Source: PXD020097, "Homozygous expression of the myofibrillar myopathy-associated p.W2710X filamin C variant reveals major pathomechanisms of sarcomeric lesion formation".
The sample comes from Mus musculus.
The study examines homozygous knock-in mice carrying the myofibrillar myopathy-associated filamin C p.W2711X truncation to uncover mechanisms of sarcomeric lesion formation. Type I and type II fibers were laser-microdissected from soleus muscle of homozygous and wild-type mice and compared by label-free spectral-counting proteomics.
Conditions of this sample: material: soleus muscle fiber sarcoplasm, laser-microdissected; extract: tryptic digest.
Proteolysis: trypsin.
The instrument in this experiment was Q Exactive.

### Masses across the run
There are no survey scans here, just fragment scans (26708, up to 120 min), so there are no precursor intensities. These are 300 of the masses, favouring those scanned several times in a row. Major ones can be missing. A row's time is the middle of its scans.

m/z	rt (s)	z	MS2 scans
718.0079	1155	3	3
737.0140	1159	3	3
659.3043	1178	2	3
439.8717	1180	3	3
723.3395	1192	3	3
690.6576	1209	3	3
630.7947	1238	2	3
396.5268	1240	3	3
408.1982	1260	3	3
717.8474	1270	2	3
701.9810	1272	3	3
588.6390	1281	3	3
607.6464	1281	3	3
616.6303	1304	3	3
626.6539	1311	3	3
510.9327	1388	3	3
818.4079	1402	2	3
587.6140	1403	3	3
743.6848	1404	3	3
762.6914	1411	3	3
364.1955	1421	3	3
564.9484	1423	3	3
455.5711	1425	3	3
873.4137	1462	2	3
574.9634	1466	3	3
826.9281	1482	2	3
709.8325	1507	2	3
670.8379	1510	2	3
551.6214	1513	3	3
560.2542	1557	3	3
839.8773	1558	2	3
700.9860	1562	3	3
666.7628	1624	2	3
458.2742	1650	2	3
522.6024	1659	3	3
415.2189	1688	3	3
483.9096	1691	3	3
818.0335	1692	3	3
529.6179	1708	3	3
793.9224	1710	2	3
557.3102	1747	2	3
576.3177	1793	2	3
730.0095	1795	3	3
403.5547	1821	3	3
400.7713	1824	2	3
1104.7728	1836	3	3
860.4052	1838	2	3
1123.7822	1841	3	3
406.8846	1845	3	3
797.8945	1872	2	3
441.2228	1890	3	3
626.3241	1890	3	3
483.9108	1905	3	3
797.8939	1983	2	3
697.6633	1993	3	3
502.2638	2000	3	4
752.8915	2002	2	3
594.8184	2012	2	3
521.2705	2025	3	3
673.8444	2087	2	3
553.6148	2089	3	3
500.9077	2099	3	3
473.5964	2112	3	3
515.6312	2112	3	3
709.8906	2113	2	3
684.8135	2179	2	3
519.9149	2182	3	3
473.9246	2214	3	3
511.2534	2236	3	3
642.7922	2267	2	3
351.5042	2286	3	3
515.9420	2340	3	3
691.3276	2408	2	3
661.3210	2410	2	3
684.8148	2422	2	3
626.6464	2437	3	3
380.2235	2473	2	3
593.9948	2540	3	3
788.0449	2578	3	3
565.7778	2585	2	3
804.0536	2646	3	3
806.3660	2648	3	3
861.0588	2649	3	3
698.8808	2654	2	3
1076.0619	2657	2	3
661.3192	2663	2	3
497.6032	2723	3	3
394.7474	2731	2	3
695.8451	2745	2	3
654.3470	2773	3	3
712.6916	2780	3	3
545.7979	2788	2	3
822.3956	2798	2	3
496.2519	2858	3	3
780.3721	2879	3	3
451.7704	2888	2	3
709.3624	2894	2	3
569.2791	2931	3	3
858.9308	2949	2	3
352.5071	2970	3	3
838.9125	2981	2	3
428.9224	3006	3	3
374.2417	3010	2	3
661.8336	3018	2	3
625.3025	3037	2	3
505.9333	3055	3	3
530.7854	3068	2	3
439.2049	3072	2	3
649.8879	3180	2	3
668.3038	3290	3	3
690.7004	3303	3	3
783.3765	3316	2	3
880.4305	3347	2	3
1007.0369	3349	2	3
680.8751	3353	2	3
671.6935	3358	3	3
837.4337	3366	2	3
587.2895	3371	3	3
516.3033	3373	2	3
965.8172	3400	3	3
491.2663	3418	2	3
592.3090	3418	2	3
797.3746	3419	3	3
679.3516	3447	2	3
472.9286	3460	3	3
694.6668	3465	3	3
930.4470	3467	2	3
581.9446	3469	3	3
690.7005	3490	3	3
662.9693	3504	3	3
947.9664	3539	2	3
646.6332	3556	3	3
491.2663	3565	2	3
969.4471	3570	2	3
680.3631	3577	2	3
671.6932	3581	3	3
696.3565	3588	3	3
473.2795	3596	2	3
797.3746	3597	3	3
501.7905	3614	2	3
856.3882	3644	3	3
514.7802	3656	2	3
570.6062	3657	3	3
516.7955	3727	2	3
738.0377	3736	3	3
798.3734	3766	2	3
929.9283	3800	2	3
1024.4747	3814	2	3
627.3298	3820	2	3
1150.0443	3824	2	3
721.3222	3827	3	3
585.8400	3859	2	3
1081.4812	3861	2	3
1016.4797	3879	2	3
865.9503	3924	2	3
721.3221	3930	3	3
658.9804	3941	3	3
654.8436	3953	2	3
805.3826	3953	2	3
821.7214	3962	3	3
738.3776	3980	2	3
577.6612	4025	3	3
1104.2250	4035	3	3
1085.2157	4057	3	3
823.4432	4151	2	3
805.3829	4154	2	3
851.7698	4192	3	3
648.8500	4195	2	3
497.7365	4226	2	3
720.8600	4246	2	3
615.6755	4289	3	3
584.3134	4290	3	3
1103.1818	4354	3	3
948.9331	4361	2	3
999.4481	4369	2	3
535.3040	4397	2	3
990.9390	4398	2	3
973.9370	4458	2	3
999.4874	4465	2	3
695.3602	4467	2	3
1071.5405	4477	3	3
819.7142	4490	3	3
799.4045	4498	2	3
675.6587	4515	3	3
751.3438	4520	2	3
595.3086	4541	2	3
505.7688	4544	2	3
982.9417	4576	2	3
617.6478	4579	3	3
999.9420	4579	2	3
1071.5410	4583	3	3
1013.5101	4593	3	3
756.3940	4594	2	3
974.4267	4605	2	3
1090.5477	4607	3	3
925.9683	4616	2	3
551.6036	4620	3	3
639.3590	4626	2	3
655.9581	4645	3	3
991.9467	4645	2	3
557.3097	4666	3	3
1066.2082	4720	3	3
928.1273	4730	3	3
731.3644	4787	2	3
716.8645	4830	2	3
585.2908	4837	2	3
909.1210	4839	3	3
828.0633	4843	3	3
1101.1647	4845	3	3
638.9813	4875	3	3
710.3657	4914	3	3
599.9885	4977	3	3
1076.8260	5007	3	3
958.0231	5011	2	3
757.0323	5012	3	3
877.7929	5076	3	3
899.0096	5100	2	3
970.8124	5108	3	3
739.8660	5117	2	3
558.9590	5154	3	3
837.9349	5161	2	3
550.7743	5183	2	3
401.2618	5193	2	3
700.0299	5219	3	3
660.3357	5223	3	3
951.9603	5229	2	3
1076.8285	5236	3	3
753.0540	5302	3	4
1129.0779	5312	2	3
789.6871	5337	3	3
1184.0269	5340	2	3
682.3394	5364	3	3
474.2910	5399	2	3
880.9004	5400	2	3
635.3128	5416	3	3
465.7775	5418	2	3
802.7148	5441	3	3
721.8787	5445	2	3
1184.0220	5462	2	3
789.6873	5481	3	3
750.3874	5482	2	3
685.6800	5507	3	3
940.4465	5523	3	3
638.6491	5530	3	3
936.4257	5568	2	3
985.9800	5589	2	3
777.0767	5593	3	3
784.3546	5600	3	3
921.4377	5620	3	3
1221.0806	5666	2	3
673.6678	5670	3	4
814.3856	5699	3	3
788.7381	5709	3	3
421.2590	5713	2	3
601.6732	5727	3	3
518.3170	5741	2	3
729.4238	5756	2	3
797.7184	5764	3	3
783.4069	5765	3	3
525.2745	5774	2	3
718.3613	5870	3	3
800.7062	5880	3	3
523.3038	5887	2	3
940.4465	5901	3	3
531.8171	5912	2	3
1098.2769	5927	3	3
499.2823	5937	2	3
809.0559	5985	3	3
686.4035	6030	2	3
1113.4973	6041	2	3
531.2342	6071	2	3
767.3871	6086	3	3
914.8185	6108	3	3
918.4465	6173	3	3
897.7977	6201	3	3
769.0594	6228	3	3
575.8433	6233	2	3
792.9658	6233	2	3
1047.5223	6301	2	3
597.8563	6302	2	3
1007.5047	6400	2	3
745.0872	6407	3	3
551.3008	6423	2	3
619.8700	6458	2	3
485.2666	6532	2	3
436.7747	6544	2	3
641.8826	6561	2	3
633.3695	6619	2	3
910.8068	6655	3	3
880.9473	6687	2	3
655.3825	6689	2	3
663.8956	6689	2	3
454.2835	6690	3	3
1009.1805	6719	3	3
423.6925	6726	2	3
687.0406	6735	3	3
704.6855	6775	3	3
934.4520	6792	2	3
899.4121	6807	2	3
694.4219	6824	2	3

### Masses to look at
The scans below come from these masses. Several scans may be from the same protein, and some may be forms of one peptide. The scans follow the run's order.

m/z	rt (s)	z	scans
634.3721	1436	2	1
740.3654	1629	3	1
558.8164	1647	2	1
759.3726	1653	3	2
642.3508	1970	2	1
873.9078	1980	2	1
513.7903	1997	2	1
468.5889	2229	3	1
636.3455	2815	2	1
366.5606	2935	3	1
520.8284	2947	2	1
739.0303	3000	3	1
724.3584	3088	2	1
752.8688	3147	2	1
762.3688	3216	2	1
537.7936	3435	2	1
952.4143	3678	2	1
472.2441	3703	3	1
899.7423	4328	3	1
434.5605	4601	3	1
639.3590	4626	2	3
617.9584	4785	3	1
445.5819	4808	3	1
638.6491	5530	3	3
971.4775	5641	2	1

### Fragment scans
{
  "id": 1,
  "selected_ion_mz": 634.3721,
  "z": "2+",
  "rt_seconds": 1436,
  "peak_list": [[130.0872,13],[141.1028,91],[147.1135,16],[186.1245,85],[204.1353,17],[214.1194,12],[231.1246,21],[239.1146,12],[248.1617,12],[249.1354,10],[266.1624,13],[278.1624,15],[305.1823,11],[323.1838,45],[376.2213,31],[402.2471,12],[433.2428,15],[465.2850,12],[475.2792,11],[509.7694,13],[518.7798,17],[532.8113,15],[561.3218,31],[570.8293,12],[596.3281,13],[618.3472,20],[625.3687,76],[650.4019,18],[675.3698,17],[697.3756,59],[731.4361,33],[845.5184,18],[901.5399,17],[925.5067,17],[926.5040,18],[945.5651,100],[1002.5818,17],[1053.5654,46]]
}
Explained peaks: 945.5651 y9, 186.1245 b1, 625.3687 precursor-H2O++, 323.1838 b2, 731.4361 y7, 376.2213 y4, 561.3218 b10++, 618.3472 y6, 650.4019 b5, 1002.5818 b9-H2O, 147.1135 y1, 532.8113 y10-H2O++, 130.0872 y1-NH3, 248.1617 y2, 239.1146 int HT, 465.2850 int HTLI, 475.2792 b8++
Candidates:
- [Carbamidomethyl]-KHTLIIEGATK (tentative, 60%)
- K[Carbamidomethyl]HTLIIEGATK (speculative, 25%)
- something unlisted (speculative, 15%)
Positional isomers that this scan does not fully resolve.
Source protein: Myosin-binding protein C, slow-type (Mybpc1, Q6P6L5), if the peptide is right

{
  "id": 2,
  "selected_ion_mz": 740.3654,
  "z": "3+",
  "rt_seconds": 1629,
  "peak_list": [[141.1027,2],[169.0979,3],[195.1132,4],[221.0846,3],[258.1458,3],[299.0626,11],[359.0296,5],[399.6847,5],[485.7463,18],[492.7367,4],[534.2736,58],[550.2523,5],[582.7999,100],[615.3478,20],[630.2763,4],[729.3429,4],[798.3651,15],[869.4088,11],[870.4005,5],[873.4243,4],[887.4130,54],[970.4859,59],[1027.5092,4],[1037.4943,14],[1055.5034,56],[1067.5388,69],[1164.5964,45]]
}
Explained peaks: 582.7999 y10++, 1067.5388 y9, 970.4859 y8, 534.2736 y9++, 1055.5034 b10, 887.4130 b8, 1164.5964 y10, 615.3478 y5, 485.7463 y8++, 798.3651 b7-H2O, 1037.4943 b10-H2O, 869.4088 b8-H2O, 399.6847 b7-H2O++, 550.2523 int PPPEE, 630.2763 b5, 195.1132 int PP, 492.7367 b9++, 1027.5092 a10, 729.3429 b6, 169.0979 int AP, 258.1458 b2, 141.1027 int AP-CO
Candidates:
- KEENEVSAPAPPPEEPNKEK (firm, 99%)
Source protein: Myosin-binding protein C, slow-type (Mybpc1, Q6P6L5)

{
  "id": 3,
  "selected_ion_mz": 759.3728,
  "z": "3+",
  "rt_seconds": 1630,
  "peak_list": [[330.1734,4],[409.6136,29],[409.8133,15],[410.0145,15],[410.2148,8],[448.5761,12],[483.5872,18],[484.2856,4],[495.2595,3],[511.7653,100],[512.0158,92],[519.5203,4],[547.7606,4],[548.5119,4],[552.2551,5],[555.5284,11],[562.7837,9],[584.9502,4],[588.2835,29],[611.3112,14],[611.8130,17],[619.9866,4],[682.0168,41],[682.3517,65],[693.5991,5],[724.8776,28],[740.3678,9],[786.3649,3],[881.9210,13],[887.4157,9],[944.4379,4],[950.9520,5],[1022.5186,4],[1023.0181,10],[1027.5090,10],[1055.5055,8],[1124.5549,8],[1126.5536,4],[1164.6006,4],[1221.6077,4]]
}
Explained peaks: 611.8130 y10++ 13C, 611.3112 y10++, 1027.5090 y8, 887.4157 b8, 562.7837 y9++, 1124.5549 y9, 1055.5055 b10, 1221.6077 y10
Candidates:
- KEENEVSAPAPPPEEPNK[Carbamidomethyl]EK (speculative, 10%)
- KEENEVSAPAPPPEE[Carbamidomethyl]PNKEK (speculative, 10%)
- KEENEVSAPAPPPE[Carbamidomethyl]EPNKEK (speculative, 10%)
- KEENEVSAPAPPPEEPNKE[Carbamidomethyl]K (speculative, 10%)
- something unlisted (tentative, 60%)
Positional isomers that this scan does not fully resolve.
Source protein: Myosin-binding protein C, slow-type (Mybpc1, Q6P6L5), if the peptide is right

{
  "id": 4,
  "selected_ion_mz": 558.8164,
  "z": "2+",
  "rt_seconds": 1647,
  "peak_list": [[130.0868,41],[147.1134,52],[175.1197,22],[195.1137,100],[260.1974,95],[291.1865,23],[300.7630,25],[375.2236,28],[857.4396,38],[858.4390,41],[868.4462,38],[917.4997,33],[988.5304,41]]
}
Explained peaks: 260.1974 y2, 147.1134 y1, 988.5304 y9, 858.4390 b8 13C, 130.0868 y1-NH3, 857.4396 b8, 917.4997 y8, 375.2236 y3
Candidates:
- KANELVSDIK (firm, 99%)
Source protein: Nebulin-related-anchoring protein (Nrap, Q80XB4)

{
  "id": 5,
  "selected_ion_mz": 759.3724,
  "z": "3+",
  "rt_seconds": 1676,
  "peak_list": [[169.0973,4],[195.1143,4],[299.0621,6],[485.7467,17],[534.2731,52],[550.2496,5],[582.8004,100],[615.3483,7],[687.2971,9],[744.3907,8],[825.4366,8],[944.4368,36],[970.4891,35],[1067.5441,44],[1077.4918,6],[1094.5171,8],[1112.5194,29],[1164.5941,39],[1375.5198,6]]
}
Explained peaks: 582.8004 y10++, 534.2731 y9++, 1067.5441 y9, 1164.5941 y10, 944.4368 b8, 970.4891 y8, 1112.5194 b10, 485.7467 y8++, 687.2971 b5, 1094.5171 b10-H2O, 744.3907 y6, 615.3483 y5, 550.2496 int PPPEE, 169.0973 int AP, 195.1143 int PP
Candidates:
- [Carbamidomethyl]-KEENEVSAPAPPPEEPNKEK (speculative, 35%)
- something unlisted (fair, 65%)
Source protein: Myosin-binding protein C, slow-type (Mybpc1, Q6P6L5), if the peptide is right

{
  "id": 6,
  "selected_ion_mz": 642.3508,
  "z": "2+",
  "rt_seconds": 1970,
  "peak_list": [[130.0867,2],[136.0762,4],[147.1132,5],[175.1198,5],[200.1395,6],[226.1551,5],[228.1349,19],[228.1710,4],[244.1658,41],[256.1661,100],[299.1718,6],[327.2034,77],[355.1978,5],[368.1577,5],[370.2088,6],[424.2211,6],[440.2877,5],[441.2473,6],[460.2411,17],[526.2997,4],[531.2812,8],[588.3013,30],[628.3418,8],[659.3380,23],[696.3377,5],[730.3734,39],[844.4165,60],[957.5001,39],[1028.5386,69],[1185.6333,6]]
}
Explained peaks: 256.1661 b2, 327.2034 b3, 1028.5386 y11, 844.4165 y9, 244.1658 y2, 957.5001 y10, 730.3734 y8, 588.3013 y6, 659.3380 y7, 228.1349 int K[Formyl]A, 460.2411 y4, 531.2812 y5, 200.1395 int K[Formyl]A-CO, 299.1718 int AIN, 370.2088 int AINA, 355.1978 y3-H2O, 440.2877 b4, 226.1551 y2-H2O, 147.1132 y1, 228.1710 a2, 130.0867 y1-NH3
Candidates:
- VK[Formyl]AINAAGASEPK (fair, 75%)
- [Formyl]-VKAINAAGASEPK (speculative, 10%)
Positional isomers that this scan does not fully resolve.
Source protein: Myosin-binding protein C, slow-type (Mybpc1, Q6P6L5)

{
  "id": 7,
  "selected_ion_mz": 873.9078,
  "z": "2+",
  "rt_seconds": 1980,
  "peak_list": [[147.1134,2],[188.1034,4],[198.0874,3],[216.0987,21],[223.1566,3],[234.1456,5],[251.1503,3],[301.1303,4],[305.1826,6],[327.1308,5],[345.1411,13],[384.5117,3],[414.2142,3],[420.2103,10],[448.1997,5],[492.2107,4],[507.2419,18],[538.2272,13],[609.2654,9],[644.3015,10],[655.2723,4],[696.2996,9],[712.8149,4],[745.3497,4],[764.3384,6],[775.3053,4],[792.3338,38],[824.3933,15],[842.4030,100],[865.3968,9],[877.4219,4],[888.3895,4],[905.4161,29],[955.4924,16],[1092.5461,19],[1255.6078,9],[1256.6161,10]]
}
Explained peaks: 842.4030 y8, 792.3338 b6, 905.4161 b7, 216.0987 b2, 1092.5461 y10, 507.2419 y5, 955.4924 y9, 824.3933 y8-H2O, 345.1411 b3, 538.2272 int PTHSD, 644.3015 y6, 1256.6161 y11 13C, 420.2103 y4, 1255.6078 y11, 609.2654 int PTHSDA, 865.3968 precursor-NH3++, 305.1826 y3, 764.3384 a6, 327.1308 b3-H2O, 234.1456 y2, 448.1997 int FYH, 655.2723 b5, 888.3895 b7-NH3, 712.8149 b12-H2O++, 492.2107 b4, 745.3497 y7, 775.3053 b6-NH3, 877.4219 a7, 301.1303 int YH, 188.1034 a2, 251.1503 int HI, 414.2142 int YHI, 223.1566 int HI-CO, 198.0874 b2-H2O, 147.1134 y1
Candidates:
- NTEFYHIPTHSDASK (firm, 99%)
Source protein: PDZ and LIM domain protein 5 (Pdlim5, Q8CI51)

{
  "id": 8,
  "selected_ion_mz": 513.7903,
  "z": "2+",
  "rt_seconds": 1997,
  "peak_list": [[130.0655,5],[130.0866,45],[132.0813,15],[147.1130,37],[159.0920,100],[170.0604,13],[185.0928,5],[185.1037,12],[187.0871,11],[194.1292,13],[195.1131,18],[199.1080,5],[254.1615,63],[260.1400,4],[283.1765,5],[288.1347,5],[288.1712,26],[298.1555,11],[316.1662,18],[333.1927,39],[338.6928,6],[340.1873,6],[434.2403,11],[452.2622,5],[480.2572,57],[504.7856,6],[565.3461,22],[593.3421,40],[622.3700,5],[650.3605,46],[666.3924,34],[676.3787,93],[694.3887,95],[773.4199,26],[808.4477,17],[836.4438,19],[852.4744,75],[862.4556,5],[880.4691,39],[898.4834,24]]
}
Explained peaks: 159.0920 imm(W), 694.3887 b6, 852.4744 a7, 254.1615 b2, 480.2572 b4, 130.0866 y1-NH3, 593.3421 b5, 880.4691 b7, 333.1927 y2, 147.1130 y1, 666.3924 a6, 773.4199 y6, 288.1712 b5-H2O++, 565.3461 a5, 316.1662 y2-NH3, 434.2403 y3, 504.7856 precursor-H2O++, 340.1873 int PEL, 288.1347 int TW, 862.4556 b7-H2O, 452.2622 a4, 260.1400 int TW-CO
Candidates:
- PRPELTWK (firm, 99%)
Source protein: Myosin-binding protein C, slow-type (Mybpc1, Q6P6L5)

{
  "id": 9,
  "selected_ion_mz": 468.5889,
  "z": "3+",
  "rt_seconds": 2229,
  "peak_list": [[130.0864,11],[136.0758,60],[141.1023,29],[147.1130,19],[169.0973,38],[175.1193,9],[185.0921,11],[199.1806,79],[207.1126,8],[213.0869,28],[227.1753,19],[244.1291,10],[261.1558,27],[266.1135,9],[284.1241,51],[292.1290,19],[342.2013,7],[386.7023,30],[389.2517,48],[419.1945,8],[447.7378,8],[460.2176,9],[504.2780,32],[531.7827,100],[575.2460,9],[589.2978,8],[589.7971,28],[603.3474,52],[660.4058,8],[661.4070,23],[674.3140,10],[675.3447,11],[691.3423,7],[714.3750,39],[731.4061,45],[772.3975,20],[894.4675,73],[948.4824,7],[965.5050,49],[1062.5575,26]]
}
Explained peaks: 531.7827 y10++, 199.1806 a2, 894.4675 y8, 136.0758 imm(Y), 603.3474 y6, 284.1241 int DPA, 965.5050 y9, 389.2517 y4, 731.4061 y7, 714.3750 y7-NH3, 169.0973 int PA, 504.2780 y5, 141.1023 int PA-CO, 213.0869 int DP, 261.1558 y3, 1062.5575 y10, 147.1130 y1, 292.1290 int YQ, 227.1753 b2, 185.0921 int DP-CO, 130.0864 y1-NH3, 674.3140 int PAYQVD, 244.1291 y3-NH3, 460.2176 int PAYQ, 447.7378 y8++, 589.2978 y11++, 948.4824 y9-NH3, 342.2013 b3
Candidates:
- ILDPAYQVDKGGK (firm, 99%)
Source protein: Myosin-binding protein C, slow-type (Mybpc1, Q6P6L5)

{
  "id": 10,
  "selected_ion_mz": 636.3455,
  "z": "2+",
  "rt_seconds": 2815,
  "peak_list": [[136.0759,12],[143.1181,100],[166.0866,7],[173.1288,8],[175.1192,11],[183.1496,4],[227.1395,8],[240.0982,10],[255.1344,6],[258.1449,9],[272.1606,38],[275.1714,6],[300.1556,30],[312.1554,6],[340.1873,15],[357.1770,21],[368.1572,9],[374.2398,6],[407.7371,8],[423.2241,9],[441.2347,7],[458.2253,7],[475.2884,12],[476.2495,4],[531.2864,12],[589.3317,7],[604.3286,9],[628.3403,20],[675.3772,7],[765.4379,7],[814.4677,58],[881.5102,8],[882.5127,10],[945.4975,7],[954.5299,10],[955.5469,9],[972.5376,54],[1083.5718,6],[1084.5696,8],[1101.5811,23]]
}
Explained peaks: 143.1181 a1, 814.4677 y7, 972.5376 y9, 272.1606 a2, 300.1556 b2, 1101.5811 y10, 357.1770 b3, 340.1873 int PLE, 475.2884 y4, 954.5299 y9-H2O, 604.3286 y5, 258.1449 y2-NH3, 1084.5696 y10-H2O 13C, 407.7371 y7++, 441.2347 int TPLE, 458.2253 b4, 374.2398 y3, 1083.5718 y10-H2O, 275.1714 y2
Candidates:
- [Carbamidomethyl]-IEGTPLETVQK (fair, 75%)
- something unlisted (speculative, 25%)
Source protein: NADH dehydrogenase [ubiquinone] 1 beta subcomplex subunit 3 (Ndufb3, Q9CQZ6), if the peptide is right

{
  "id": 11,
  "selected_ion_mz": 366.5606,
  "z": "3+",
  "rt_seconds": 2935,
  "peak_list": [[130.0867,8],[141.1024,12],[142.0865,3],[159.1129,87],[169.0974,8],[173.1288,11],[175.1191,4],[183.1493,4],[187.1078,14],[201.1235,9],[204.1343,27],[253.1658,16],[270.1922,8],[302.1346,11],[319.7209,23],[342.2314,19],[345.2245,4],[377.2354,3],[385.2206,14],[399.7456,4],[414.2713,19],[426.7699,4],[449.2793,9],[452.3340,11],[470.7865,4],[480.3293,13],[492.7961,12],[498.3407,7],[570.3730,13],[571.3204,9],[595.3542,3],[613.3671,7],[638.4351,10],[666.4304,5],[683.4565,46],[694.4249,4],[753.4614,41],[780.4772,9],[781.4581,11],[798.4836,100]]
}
Explained peaks: nothing assigned
Candidates: no reliable match

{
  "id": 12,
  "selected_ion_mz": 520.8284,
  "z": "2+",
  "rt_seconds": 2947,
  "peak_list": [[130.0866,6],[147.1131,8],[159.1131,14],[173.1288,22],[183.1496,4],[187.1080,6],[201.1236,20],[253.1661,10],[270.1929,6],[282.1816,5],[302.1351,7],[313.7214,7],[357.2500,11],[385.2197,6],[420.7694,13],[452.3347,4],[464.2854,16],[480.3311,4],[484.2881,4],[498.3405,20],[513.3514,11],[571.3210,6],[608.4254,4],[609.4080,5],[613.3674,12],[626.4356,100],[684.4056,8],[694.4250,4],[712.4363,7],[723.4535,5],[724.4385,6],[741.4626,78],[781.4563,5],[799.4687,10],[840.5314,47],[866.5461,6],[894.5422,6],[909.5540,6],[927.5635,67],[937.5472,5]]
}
Explained peaks: 626.4356 y5, 741.4626 y6, 927.5635 y8, 840.5314 y7, 173.1288 a2, 201.1236 b2, 464.2854 y8++, 159.1131 int SV-CO, 420.7694 y7++, 357.2500 y3, 513.3514 y4, 147.1131 y1, 684.4056 b6, 302.1351 int SVD, 313.7214 y5++, 187.1080 int SV, 385.2197 int DLR, 130.0866 y1-NH3, 724.4385 y6-NH3, 270.1929 int LR, 866.5461 a8, 909.5540 y8-H2O, 894.5422 b8, 282.1816 b3-H2O, 781.4563 b7, 723.4535 y6-H2O, 609.4080 y5-NH3, 484.2881 int VDLR, 480.3311 int LRPL
Candidates:
- LSVDLRPLK (firm, 99%)
Source protein: Myosin-binding protein C, slow-type (Mybpc1, Q6P6L5)

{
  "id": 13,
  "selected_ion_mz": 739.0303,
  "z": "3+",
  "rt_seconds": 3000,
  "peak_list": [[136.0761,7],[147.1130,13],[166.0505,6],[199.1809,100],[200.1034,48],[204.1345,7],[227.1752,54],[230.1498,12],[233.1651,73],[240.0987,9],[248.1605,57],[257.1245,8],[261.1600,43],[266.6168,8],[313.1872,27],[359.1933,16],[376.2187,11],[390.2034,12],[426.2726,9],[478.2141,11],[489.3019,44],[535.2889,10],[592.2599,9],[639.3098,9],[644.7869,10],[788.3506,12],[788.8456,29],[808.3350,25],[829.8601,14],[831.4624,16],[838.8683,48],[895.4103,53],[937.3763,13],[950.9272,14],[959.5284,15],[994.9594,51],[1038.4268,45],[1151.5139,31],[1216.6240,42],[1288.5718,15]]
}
Explained peaks: 199.1809 a2, 248.1605 y2, 227.1752 b2, 895.4103 y16++, 994.9594 y18++, 838.8683 y15++, 200.1034 int AQ, 1038.4268 y9, 1151.5139 y10, 313.1872 int LAQ, 808.3350 y7, 1288.5718 y11, 950.9272 y17-NH3++, 829.8601 y15-H2O++, 147.1130 y1, 937.3763 y8, 230.1498 y2-H2O, 788.3506 y14++, 478.2141 y4, 644.7869 y11++, 426.2726 b4, 592.2599 y5
Candidates:
- ILAQITGTEHLTESENDN[Deamidated]TK (good, 95%)
Source protein: PDZ and LIM domain protein 5 (Pdlim5, Q8CI51)

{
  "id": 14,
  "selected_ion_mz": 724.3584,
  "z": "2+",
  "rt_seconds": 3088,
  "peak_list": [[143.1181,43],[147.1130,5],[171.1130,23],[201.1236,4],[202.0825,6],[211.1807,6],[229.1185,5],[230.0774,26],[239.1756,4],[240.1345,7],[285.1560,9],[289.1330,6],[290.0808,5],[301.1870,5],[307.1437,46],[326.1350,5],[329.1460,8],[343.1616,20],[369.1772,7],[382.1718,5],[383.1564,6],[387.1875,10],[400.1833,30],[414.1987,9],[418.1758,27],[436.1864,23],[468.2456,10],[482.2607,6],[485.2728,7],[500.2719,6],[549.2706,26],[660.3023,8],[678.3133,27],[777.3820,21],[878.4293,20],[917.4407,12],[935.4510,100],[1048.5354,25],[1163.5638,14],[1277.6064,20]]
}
Explained peaks: 935.4510 y8, 307.1437 y2, 143.1181 a2, 400.1833 b4, 678.3133 y5, 418.1758 y3-H2O, 549.2706 y4, 230.0774 int ND, 1048.5354 y9, 171.1130 b2, 436.1864 y3, 777.3820 y6, 878.4293 y7, 1277.6064 y11, 343.1616 int NDL, 1163.5638 y10, 917.4407 y8-H2O, 387.1875 int DLGT, 285.1560 b3, 660.3023 y5-H2O, 329.1460 int VND, 202.0825 int ND-CO, 289.1330 y2-H2O, 383.1564 b4-NH3, 229.1185 int DL, 147.1130 y1, 290.0808 int EC[Carbamidomethyl], 382.1718 b4-H2O, 201.1236 int TV
Candidates:
- AVNDLGTVEIEC[Carbamidomethyl]K (firm, 99%)
Source protein: Myosin-binding protein C, slow-type (Mybpc1, Q6P6L5)

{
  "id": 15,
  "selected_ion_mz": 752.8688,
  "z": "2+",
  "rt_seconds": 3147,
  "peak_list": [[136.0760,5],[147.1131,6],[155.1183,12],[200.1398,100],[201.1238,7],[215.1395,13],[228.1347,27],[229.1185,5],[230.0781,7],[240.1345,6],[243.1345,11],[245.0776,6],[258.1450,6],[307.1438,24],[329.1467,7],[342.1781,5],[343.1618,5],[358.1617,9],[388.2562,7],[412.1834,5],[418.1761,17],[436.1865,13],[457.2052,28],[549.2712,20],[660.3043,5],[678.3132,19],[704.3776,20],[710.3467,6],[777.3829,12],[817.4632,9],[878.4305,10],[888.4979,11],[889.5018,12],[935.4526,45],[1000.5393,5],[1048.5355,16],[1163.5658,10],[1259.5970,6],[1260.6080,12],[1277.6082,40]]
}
Against scan 14, this peptide measures about 57.02 Da heavier. Shared peaks include scan 14's y4, y5, y6, y7, y8, y9, y10 and y11. Moved by the same mass: scan 14's b2 to 228.1347, b3 to 342.1781, b4 to 457.2052.
Explained peaks: 200.1398 a2, 935.4526 y8, 1277.6082 y11, 457.2052 b4, 228.1347 b2, 307.1438 y2, 549.2712 y4, 678.3132 y5, 418.1761 y3-H2O, 1048.5355 y9, 215.1395 int EI-CO, 436.1865 y3, 777.3829 y6, 243.1345 int EI, 1163.5658 y10, 878.4305 y7, 201.1238 int TV, 329.1467 int VND, 230.0781 int ND, 147.1131 y1, 1259.5970 y11-H2O, 710.3467 b7-H2O, 240.1345 int GTV-H2O, 258.1450 int GTV, 343.1618 int NDL, 229.1185 int DL, 660.3043 y5-H2O, 342.1781 b3
Candidates:
- [Carbamidomethyl]-AVNDLGTVEIEC[Carbamidomethyl]K (fair, 65%)
- something unlisted (speculative, 35%)
Source protein: Myosin-binding protein C, slow-type (Mybpc1, Q6P6L5), if the peptide is right

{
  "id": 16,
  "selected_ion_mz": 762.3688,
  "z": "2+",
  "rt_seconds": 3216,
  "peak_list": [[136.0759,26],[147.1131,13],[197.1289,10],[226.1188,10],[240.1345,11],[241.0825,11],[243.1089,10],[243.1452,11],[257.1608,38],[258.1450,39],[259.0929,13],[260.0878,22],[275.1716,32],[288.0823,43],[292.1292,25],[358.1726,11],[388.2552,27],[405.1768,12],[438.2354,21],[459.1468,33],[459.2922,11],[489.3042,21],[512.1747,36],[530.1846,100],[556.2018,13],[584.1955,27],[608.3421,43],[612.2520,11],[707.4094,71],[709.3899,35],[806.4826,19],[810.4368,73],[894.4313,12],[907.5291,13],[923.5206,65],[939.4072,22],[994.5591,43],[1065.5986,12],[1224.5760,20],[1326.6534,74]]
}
Explained peaks: 530.1846 b5, 810.4368 y7, 923.5206 y8, 288.0823 b2, 994.5591 y9, 258.1450 y2-NH3, 257.1608 y2-H2O, 512.1747 b5-H2O, 709.3899 y6, 459.1468 b4, 275.1716 y2, 584.1955 b6-NH3, 388.2552 y3, 136.0759 imm(Y), 260.0878 a2, 489.3042 y4, 147.1131 y1, 1065.5986 y10, 243.1089 int GNA
Candidates:
- [Carbamidomethyl]-DDGNAAITGYTIQK (tentative, 40%)
- DD[Carbamidomethyl]GNAAITGYTIQK (speculative, 15%)
- D[Carbamidomethyl]DGNAAITGYTIQK (speculative, 15%)
- something unlisted (speculative, 30%)
Positional isomers that this scan does not fully resolve.
Source protein: Myosin-binding protein C, slow-type (Mybpc1, Q6P6L5), if the peptide is right

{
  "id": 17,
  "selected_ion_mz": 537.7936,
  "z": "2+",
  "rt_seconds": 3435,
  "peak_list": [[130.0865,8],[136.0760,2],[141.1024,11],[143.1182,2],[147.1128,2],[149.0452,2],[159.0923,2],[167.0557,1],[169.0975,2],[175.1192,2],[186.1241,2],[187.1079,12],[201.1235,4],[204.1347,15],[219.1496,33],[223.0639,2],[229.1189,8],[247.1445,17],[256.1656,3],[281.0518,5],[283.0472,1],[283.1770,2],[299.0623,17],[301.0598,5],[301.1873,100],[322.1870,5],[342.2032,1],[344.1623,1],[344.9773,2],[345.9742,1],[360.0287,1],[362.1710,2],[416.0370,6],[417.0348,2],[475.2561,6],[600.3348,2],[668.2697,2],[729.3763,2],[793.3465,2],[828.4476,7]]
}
Explained peaks: 301.1873 y2, 219.1496 a2, 247.1445 b2, 204.1347 y1, 187.1079 y1-NH3, 229.1189 int VE, 828.4476 y7, 475.2561 b4, 201.1235 int VE-CO, 600.3348 y5, 186.1241 y1-H2O, 729.3763 y6, 283.1770 y2-H2O, 342.2032 int VEL
Candidates:
- FVVELADPK[Carbamidomethyl] (tentative, 60%)
- something unlisted (tentative, 40%)
Source protein: Myosin-binding protein C, slow-type (Mybpc1, Q6P6L5), if the peptide is right

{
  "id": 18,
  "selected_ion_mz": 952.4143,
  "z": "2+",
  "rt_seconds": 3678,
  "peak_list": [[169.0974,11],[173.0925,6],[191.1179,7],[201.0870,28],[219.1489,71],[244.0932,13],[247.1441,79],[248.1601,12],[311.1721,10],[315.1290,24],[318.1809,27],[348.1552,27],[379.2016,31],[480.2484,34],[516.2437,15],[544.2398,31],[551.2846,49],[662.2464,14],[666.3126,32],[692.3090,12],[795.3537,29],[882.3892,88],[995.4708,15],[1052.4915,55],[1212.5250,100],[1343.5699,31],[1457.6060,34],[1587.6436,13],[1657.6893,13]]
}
Explained peaks: 1212.5250 y11, 882.3892 y8, 247.1441 b2, 219.1489 a2, 1052.4915 y10, 551.2846 y5, 480.2484 y4, 1457.6060 y13, 666.3126 y6, 379.2016 y3, 544.2398 b5-NH3, 1343.5699 y12, 795.3537 y7, 201.0870 int AE, 348.1552 int FAE, 318.1809 b3, 315.1290 int AEN, 995.4708 y9, 1657.6893 y15, 244.0932 int EN, 248.1601 y2, 692.3090 b6, 173.0925 int AT
Candidates:
- VFAENMC[Carbamidomethyl]GLSEDATMTK (firm, 99%)
Source protein: Myosin-binding protein C, slow-type (Mybpc1, Q6P6L5)

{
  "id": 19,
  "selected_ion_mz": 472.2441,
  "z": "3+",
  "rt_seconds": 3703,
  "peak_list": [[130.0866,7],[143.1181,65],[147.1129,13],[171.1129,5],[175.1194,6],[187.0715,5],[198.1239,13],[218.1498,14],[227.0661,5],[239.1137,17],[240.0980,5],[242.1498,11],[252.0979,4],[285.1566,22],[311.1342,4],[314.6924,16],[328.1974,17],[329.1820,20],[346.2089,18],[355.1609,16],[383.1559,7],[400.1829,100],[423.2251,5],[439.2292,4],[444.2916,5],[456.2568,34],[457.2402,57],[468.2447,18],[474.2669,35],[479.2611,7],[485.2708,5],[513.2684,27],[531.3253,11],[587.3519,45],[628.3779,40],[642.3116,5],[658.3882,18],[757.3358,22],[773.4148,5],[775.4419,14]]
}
Explained peaks: 400.1829 b3, 143.1181 a1, 457.2402 y4-NH3, 587.3519 y5, 474.2669 y4, 456.2568 y4-H2O, 513.2684 b4, 757.3358 b6, 285.1566 b2, 329.1820 y3-NH3, 658.3882 y6, 346.2089 y3, 328.1974 y3-H2O, 218.1498 y2, 147.1129 y1, 242.1498 int LQ, 383.1559 b3-NH3, 130.0866 y1-NH3, 187.0715 int DA, 773.4148 y7, 171.1129 b1, 485.2708 a4, 642.3116 b5
Candidates:
- [Carbamidomethyl]-LNDLEDALQQAK (good, 90%)
Source protein: Keratin, type II cytoskeletal 1 (KRT1, P04264, Homo sapiens) (or a close relative), a common contaminant

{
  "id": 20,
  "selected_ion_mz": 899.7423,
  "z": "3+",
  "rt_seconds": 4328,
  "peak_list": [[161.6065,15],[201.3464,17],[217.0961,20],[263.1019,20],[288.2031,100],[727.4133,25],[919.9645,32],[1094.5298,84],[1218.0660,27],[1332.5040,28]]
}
Explained peaks: 288.2031 y2, 1094.5298 y19++, 919.9645 y16++, 1218.0660 y21++, 727.4133 y6, 263.1019 b2
Candidates:
- FDSC[Carbamidomethyl]SFDLEVH[Carbamidomethyl]ESTGTTPNIDIR (speculative, 25%)
- FDSC[Carbamidomethyl]SFDLEVHE[Carbamidomethyl]STGTTPNIDIR (speculative, 5%)
- FDSC[Carbamidomethyl]SFDLE[Carbamidomethyl]VHESTGTTPNIDIR (speculative, 5%)
- something unlisted (fair, 65%)
Positional isomers that this scan does not fully resolve.
Source protein: Myosin-binding protein C, slow-type (Mybpc1, Q6P6L5), if the peptide is right

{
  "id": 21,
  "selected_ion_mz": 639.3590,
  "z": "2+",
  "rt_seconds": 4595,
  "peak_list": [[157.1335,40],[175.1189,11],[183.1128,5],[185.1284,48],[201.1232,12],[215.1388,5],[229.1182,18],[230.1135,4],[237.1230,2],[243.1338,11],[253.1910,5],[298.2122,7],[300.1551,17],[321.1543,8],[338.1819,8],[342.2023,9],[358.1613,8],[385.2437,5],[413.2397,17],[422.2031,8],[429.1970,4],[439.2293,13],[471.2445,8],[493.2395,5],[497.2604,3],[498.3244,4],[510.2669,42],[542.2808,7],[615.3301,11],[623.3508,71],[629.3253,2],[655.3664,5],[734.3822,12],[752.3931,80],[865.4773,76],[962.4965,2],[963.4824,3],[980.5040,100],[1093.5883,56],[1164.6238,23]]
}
Explained peaks: 980.5040 y8, 752.3931 y6, 865.4773 y7, 623.3508 y5, 1093.5883 y9, 185.1284 b2, 510.2669 y4, 157.1335 a2, 1164.6238 y10, 229.1182 int LD, 413.2397 b4, 300.1551 int ALD, 439.2293 y3, 201.1232 int LD-CO, 734.3822 y6-H2O, 243.1338 int IE, 175.1189 y1, 342.2023 int LDI, 471.2445 int LDIE, 338.1819 y2, 358.1613 int DIE, 321.1543 y2-NH3, 422.2031 y3-NH3, 298.2122 b3, 493.2395 y4-NH3, 655.3664 b6, 215.1388 int IE-CO, 385.2437 a4, 963.4824 y8-NH3, 962.4965 y8-H2O
Candidates:
- LALDIEIATYR (tentative, 50%)
- LALDLEIATYR (tentative, 50%)
Leucine and isoleucine cannot be told apart here.
Source protein: Keratin, type II cytoskeletal 1 (KRT1, P04264, Homo sapiens) (or a close relative), a common contaminant

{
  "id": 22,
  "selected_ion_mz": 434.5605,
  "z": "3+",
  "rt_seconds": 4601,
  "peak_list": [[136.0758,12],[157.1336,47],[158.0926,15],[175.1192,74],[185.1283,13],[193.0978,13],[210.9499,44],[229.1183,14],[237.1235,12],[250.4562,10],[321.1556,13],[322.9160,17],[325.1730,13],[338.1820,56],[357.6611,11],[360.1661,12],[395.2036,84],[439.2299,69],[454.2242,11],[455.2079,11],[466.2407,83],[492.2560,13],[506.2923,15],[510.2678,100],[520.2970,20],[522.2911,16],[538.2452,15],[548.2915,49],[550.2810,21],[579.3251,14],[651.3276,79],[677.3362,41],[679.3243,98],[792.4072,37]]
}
Explained peaks: 510.2678 y4, 679.3243 b6, 651.3276 a6, 175.1192 y1, 439.2299 y3, 338.1820 y2, 157.1336 a2, 792.4072 b7, 550.2810 b5, 158.0926 y1-NH3, 321.1556 y2-NH3, 185.1283 b2, 492.2560 y4-H2O, 136.0758 imm(Y)
Candidates:
- LALDIEIATYR plus an aluminium ion in place of three protons (+23.958 Da), site not determined (tentative, 45%)
- LALDLEIATYR plus an aluminium ion in place of three protons (+23.958 Da), site not determined (tentative, 45%)
Leucine and isoleucine cannot be told apart here.
Source protein: Keratin, type II cytoskeletal 1 (KRT1, P04264, Homo sapiens) (or a close relative), a common contaminant

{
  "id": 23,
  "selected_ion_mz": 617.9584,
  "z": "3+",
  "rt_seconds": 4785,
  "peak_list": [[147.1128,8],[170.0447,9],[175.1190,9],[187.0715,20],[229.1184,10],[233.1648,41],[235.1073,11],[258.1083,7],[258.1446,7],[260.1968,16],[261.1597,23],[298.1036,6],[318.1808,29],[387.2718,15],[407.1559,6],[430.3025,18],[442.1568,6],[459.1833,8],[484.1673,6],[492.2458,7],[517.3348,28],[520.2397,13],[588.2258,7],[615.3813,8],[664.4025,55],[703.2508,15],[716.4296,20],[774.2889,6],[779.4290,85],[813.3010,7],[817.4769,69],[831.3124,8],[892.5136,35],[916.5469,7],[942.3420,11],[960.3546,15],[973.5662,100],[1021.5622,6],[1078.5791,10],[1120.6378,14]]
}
Explained peaks: 779.4290 y7, 664.4025 y6, 892.5136 y8, 517.3348 y5, 187.0715 int GE, 430.3025 y4, 260.1968 y2, 960.3546 b10, 703.2508 b7, 235.1073 int FS, 942.3420 b10-H2O, 229.1184 int LD, 1078.5791 y10, 459.1833 b5, 147.1128 y1, 831.3124 b9, 258.1446 int SGL, 813.3010 b9-H2O, 588.2258 b6, 258.1083 int QE, 442.1568 b5-NH3, 774.2889 b8, 1021.5622 y9, 407.1559 int DFSG
Candidates:
- SGEGQEDAGELDFSGLLK (firm, 99%)
Source protein: Myosin-binding protein C, slow-type (Mybpc1, Q6P6L5)

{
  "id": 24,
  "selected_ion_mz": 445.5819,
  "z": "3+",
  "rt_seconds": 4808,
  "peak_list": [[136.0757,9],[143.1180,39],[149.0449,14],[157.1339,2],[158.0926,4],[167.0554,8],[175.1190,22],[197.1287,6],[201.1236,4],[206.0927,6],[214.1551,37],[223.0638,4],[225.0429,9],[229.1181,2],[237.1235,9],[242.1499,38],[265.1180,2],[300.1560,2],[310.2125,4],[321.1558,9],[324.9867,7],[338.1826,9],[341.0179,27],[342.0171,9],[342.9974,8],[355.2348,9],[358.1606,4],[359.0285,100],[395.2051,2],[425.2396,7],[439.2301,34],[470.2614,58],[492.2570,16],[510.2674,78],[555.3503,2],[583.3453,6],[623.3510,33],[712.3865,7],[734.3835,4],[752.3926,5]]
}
Explained peaks: 510.2674 y4, 470.2614 b4, 143.1180 a1, 242.1499 b2, 214.1551 a2, 439.2301 y3, 623.3510 y5, 175.1190 y1, 492.2570 y4-H2O, 321.1558 y2-NH3, 338.1826 y2, 237.1235 int TY-CO, 136.0757 imm(Y), 355.2348 b3, 712.3865 b6, 583.3453 b5, 752.3926 y6, 201.1236 int LD-CO, 358.1606 int DIE, 734.3835 y6-H2O, 158.0926 y1-NH3, 300.1560 int ALD, 555.3503 a5, 229.1181 int LD, 265.1180 int TY
Candidates:
- [Carbamidomethyl]-LALDIEIATYR (speculative, 35%)
- [Carbamidomethyl]-LALDLEIATYR (speculative, 35%)
- something unlisted (speculative, 30%)
Leucine and isoleucine cannot be told apart here.
Source protein: Keratin, type II cytoskeletal 1 (KRT1, P04264, Homo sapiens) (or a close relative), a common contaminant, if the peptide is right

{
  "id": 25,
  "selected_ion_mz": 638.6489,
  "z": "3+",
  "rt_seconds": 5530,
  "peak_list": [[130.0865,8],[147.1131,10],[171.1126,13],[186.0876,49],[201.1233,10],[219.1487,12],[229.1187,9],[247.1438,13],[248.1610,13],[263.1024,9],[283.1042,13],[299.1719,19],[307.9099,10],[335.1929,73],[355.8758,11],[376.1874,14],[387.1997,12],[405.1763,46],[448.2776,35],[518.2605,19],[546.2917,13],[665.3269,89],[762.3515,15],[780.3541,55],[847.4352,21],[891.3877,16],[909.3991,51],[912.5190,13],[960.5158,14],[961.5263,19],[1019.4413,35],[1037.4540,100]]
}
Explained peaks: 1037.4540 y10, 665.3269 b6, 335.1929 y3, 780.3541 y7, 909.3991 y8, 405.1763 b4, 1019.4413 y10-H2O, 448.2776 y4, 518.2605 b5, 891.3877 y8-H2O, 762.3515 y7-H2O, 376.1874 int FDI, 248.1610 y2, 171.1126 int LG, 247.1438 int FV, 219.1487 int FV-CO, 147.1131 y1, 201.1233 int IS, 263.1024 int FD, 229.1187 int DI, 130.0865 y1-NH3
Candidates:
- AAFDIFVLGAEDGC[Carbamidomethyl]ISTK (firm, 99%)
Source protein: Troponin C, slow skeletal and cardiac muscles (Tnnc1, P19123)

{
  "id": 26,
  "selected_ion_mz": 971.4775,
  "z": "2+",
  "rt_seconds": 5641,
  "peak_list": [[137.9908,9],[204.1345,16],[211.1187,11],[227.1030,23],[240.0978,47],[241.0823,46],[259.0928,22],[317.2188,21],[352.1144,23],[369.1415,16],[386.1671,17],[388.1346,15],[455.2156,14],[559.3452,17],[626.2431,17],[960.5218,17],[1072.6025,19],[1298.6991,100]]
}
Explained peaks: nothing assigned
Candidates: none found

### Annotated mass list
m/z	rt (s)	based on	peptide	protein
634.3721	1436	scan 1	[Carbamidomethyl]-KHTLIIEGATK (uncertain)	Mybpc1, if the peptide is right
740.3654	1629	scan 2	KEENEVSAPAPPPEEPNKEK	Mybpc1
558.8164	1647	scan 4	KANELVSDIK	Nrap
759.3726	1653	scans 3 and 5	[Carbamidomethyl]-KEENEVSAPAPPPEEPNKEK (only a guess)	Mybpc1, if the peptide is right
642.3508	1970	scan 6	VK[Formyl]AINAAGASEPK (site uncertain)	Mybpc1
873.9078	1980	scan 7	NTEFYHIPTHSDASK	Pdlim5
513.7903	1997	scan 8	PRPELTWK	Mybpc1
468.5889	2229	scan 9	ILDPAYQVDKGGK	Mybpc1
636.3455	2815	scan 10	[Carbamidomethyl]-IEGTPLETVQK (uncertain)	Ndufb3, if the peptide is right
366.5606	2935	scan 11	not assigned	-
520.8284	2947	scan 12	LSVDLRPLK	Mybpc1
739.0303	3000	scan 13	ILAQITGTEHLTESENDN[Deamidated]TK	Pdlim5
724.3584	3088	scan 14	AVNDLGTVEIEC[Carbamidomethyl]K	Mybpc1
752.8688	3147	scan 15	[Carbamidomethyl]-AVNDLGTVEIEC[Carbamidomethyl]K (uncertain)	Mybpc1, if the peptide is right
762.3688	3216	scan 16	[Carbamidomethyl]-DDGNAAITGYTIQK (only a guess)	Mybpc1, if the peptide is right
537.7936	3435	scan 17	FVVELADPK[Carbamidomethyl] (uncertain)	Mybpc1, if the peptide is right
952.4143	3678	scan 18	VFAENMC[Carbamidomethyl]GLSEDATMTK	Mybpc1
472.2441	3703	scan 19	[Carbamidomethyl]-LNDLEDALQQAK	KRT1 of Homo sapiens (or a close relative), a contaminant
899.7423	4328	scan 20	FDSC[Carbamidomethyl]SFDLEVH[Carbamidomethyl]ESTGTTPNIDIR (only a guess)	Mybpc1, if the peptide is right
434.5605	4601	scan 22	LALDIEIATYR and an aluminium ion in place of three protons (+23.958 Da), position not fixed by the fragments (I or L uncertain)	KRT1 of Homo sapiens (or a close relative), a contaminant
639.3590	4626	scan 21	LALDIEIATYR (I or L uncertain)	KRT1 of Homo sapiens (or a close relative), a contaminant
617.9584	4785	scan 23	SGEGQEDAGELDFSGLLK	Mybpc1
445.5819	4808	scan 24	[Carbamidomethyl]-LALDIEIATYR (only a guess)	KRT1 of Homo sapiens (or a close relative), a contaminant, if the peptide is right
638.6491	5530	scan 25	AAFDIFVLGAEDGC[Carbamidomethyl]ISTK	Tnnc1
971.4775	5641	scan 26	not assigned	-

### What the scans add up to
- Scans 2, 6, 8, 9, 12, 14, 18 and 23: 8 peptides of Myosin-binding protein C, slow-type (Mybpc1, Q6P6L5). These scans cover residues 7-26, 179-196, 258-270, 427-435, 793-805, 850-857, 988-1004 and 1104-1116 of its 1124 residues. Scans 1, 3, 5, 15, 16, 17 and 20 may belong here too.
- Scans 7 and 13: 2 peptides of PDZ and LIM domain protein 5 (Pdlim5, Q8CI51). These scans cover residues 247-261 and 285-304 of its 591 residues.
- Scans 19, 21 and 22: 2 peptides of Keratin, type II cytoskeletal 1 (KRT1, P04264, Homo sapiens), a common contaminant. These scans cover residues 444-455 and 473-483 of its 644 residues. 1 of the peptides could also come from a close relative. Scan 24 may belong here too.